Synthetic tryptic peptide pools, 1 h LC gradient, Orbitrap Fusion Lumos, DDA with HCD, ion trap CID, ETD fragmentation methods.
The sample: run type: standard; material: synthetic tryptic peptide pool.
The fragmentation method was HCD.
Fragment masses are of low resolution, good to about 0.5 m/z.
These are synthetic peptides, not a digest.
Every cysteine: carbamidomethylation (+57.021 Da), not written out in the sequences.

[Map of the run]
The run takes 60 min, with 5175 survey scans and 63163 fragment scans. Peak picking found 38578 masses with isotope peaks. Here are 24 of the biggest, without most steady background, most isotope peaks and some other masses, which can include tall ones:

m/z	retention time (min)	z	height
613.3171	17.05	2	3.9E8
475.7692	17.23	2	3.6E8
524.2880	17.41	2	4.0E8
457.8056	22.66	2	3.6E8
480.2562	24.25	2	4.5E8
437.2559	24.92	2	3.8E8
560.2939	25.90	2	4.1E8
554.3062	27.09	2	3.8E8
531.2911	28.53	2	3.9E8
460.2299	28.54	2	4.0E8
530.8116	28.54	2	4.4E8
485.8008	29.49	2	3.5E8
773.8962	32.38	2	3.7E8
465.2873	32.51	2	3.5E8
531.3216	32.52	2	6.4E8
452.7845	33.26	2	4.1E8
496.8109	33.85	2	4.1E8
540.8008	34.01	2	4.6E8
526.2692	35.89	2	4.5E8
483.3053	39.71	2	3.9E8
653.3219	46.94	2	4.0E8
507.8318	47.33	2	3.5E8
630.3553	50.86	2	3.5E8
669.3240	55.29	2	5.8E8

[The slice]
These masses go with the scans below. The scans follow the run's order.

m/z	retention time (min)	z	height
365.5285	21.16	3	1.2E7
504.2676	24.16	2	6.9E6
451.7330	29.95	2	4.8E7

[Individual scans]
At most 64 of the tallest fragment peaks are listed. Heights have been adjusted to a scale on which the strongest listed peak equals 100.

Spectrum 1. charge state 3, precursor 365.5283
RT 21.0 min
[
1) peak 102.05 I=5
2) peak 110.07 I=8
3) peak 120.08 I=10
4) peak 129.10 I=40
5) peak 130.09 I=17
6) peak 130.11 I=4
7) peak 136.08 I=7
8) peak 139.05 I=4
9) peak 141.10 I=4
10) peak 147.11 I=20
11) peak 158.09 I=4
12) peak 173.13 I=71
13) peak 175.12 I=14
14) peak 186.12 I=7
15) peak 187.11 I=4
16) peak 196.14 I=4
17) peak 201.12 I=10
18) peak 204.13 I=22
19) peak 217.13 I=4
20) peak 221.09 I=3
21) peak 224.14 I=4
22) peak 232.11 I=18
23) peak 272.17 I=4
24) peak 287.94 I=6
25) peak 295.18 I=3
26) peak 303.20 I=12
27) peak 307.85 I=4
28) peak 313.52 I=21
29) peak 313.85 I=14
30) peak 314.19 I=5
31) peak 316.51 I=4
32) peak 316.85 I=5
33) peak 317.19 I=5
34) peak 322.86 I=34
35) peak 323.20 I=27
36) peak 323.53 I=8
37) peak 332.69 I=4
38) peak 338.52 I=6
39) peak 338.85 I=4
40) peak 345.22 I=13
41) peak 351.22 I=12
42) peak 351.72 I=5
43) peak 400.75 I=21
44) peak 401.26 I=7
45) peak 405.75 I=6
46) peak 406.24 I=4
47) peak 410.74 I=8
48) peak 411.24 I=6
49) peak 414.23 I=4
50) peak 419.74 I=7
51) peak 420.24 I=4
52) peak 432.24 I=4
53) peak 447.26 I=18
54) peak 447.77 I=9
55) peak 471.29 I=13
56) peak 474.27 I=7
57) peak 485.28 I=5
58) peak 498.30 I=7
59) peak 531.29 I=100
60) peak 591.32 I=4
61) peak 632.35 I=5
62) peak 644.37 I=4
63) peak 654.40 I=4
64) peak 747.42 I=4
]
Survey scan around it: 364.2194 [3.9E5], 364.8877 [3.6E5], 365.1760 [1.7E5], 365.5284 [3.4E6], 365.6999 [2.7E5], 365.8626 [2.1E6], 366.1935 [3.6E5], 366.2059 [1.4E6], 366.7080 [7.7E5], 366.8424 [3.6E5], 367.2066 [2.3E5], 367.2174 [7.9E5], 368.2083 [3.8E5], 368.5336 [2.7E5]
Matched peaks: 147.11: y1 +K; 447.26: y8^2+; 201.12: b2 +EA; 345.22: b4 +GS; 531.29: b6 +VS; 644.37: b7 +L; 322.86: b7^2+; 400.75: b8^2+ +R; 129.10: y1-18; 313.85: b7-18^2+; 102.05: a1; 173.13: a2
Top candidate: EAGSVSLRM[+15.9949]K at M+1 (low); alternatively ERPSPGPAAGR (very low)

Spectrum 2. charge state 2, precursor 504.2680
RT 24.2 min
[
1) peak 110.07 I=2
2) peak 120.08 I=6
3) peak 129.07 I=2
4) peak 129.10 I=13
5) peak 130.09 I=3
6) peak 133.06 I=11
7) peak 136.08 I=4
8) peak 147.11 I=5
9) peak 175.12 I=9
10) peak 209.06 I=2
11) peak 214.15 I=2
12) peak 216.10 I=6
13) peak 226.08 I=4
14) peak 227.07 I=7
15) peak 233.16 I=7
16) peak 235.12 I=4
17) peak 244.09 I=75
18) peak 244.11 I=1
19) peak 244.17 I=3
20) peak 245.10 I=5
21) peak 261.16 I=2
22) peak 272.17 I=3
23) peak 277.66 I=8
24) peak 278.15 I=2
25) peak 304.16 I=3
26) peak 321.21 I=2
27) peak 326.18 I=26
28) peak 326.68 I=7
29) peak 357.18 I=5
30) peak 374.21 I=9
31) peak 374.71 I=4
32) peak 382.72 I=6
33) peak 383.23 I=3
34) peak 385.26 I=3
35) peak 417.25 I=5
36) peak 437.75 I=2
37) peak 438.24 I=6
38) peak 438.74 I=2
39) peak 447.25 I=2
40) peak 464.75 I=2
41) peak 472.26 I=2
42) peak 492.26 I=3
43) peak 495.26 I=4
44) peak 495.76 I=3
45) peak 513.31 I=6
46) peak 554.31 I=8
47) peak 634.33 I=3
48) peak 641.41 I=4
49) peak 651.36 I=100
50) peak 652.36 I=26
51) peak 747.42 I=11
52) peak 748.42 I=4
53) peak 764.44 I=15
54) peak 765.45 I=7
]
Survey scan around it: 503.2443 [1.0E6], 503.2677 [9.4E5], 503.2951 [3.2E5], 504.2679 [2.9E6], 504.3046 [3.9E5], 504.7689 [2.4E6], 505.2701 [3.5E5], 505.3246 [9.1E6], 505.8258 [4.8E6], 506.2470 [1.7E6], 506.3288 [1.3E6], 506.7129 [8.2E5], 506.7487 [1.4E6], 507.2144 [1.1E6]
Matched peaks: 147.11: y1 +K; 244.09: y2 +P; 357.18: y3 +L; 417.25: b4; 651.36: b6 +PH; 326.18: b6^2+; 764.44: b7 +L; 129.10: y1-18; 227.07: y2-17; 634.33: b6-17; 747.42: b7-17 or y7-18; 110.07: imm. H; 652.36: b6 M+1
Top candidate: QNSSPHLPK (medium)

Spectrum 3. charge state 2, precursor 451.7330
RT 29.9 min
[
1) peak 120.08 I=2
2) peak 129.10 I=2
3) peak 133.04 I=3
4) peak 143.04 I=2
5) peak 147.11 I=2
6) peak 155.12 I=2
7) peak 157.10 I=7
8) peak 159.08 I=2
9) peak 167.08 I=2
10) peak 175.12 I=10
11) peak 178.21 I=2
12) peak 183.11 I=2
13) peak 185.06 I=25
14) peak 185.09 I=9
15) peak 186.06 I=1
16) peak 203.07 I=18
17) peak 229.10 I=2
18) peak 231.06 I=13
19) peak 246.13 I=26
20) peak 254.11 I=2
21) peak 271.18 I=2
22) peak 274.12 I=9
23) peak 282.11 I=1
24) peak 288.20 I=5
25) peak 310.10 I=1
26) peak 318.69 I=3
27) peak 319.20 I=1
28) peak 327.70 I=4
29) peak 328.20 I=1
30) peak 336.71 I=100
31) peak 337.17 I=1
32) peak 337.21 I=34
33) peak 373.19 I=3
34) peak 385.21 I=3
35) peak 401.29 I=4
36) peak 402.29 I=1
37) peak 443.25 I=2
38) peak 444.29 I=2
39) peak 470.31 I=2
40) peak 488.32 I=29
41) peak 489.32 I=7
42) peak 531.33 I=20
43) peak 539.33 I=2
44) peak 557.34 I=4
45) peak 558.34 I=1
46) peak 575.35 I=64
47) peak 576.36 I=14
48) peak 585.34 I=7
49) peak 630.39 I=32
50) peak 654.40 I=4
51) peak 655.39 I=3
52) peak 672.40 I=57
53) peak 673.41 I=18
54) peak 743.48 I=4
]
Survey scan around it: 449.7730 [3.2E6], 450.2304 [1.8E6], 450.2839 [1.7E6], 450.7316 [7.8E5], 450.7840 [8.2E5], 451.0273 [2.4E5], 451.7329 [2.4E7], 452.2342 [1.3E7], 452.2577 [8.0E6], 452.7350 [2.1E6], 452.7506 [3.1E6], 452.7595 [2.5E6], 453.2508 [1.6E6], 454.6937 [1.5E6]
Matched peaks: 175.12: y1 +R; 246.13: y2 +A; 231.06: y4^2+ +DV; 575.35: y5 +D; 288.20: y5^2+; 157.10: y1-18; 557.34: y5-18; 576.36: y5 M+1
Top candidate: DLVDDVAR (low); alternatively PTEDITAR (very low)

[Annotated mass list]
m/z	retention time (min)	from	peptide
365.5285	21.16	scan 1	EAGSVSLRM[+15.9949]K at M+1 (only a guess)
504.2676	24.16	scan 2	QNSSPHLPK (uncertain)
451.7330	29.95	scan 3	DLVDDVAR (uncertain)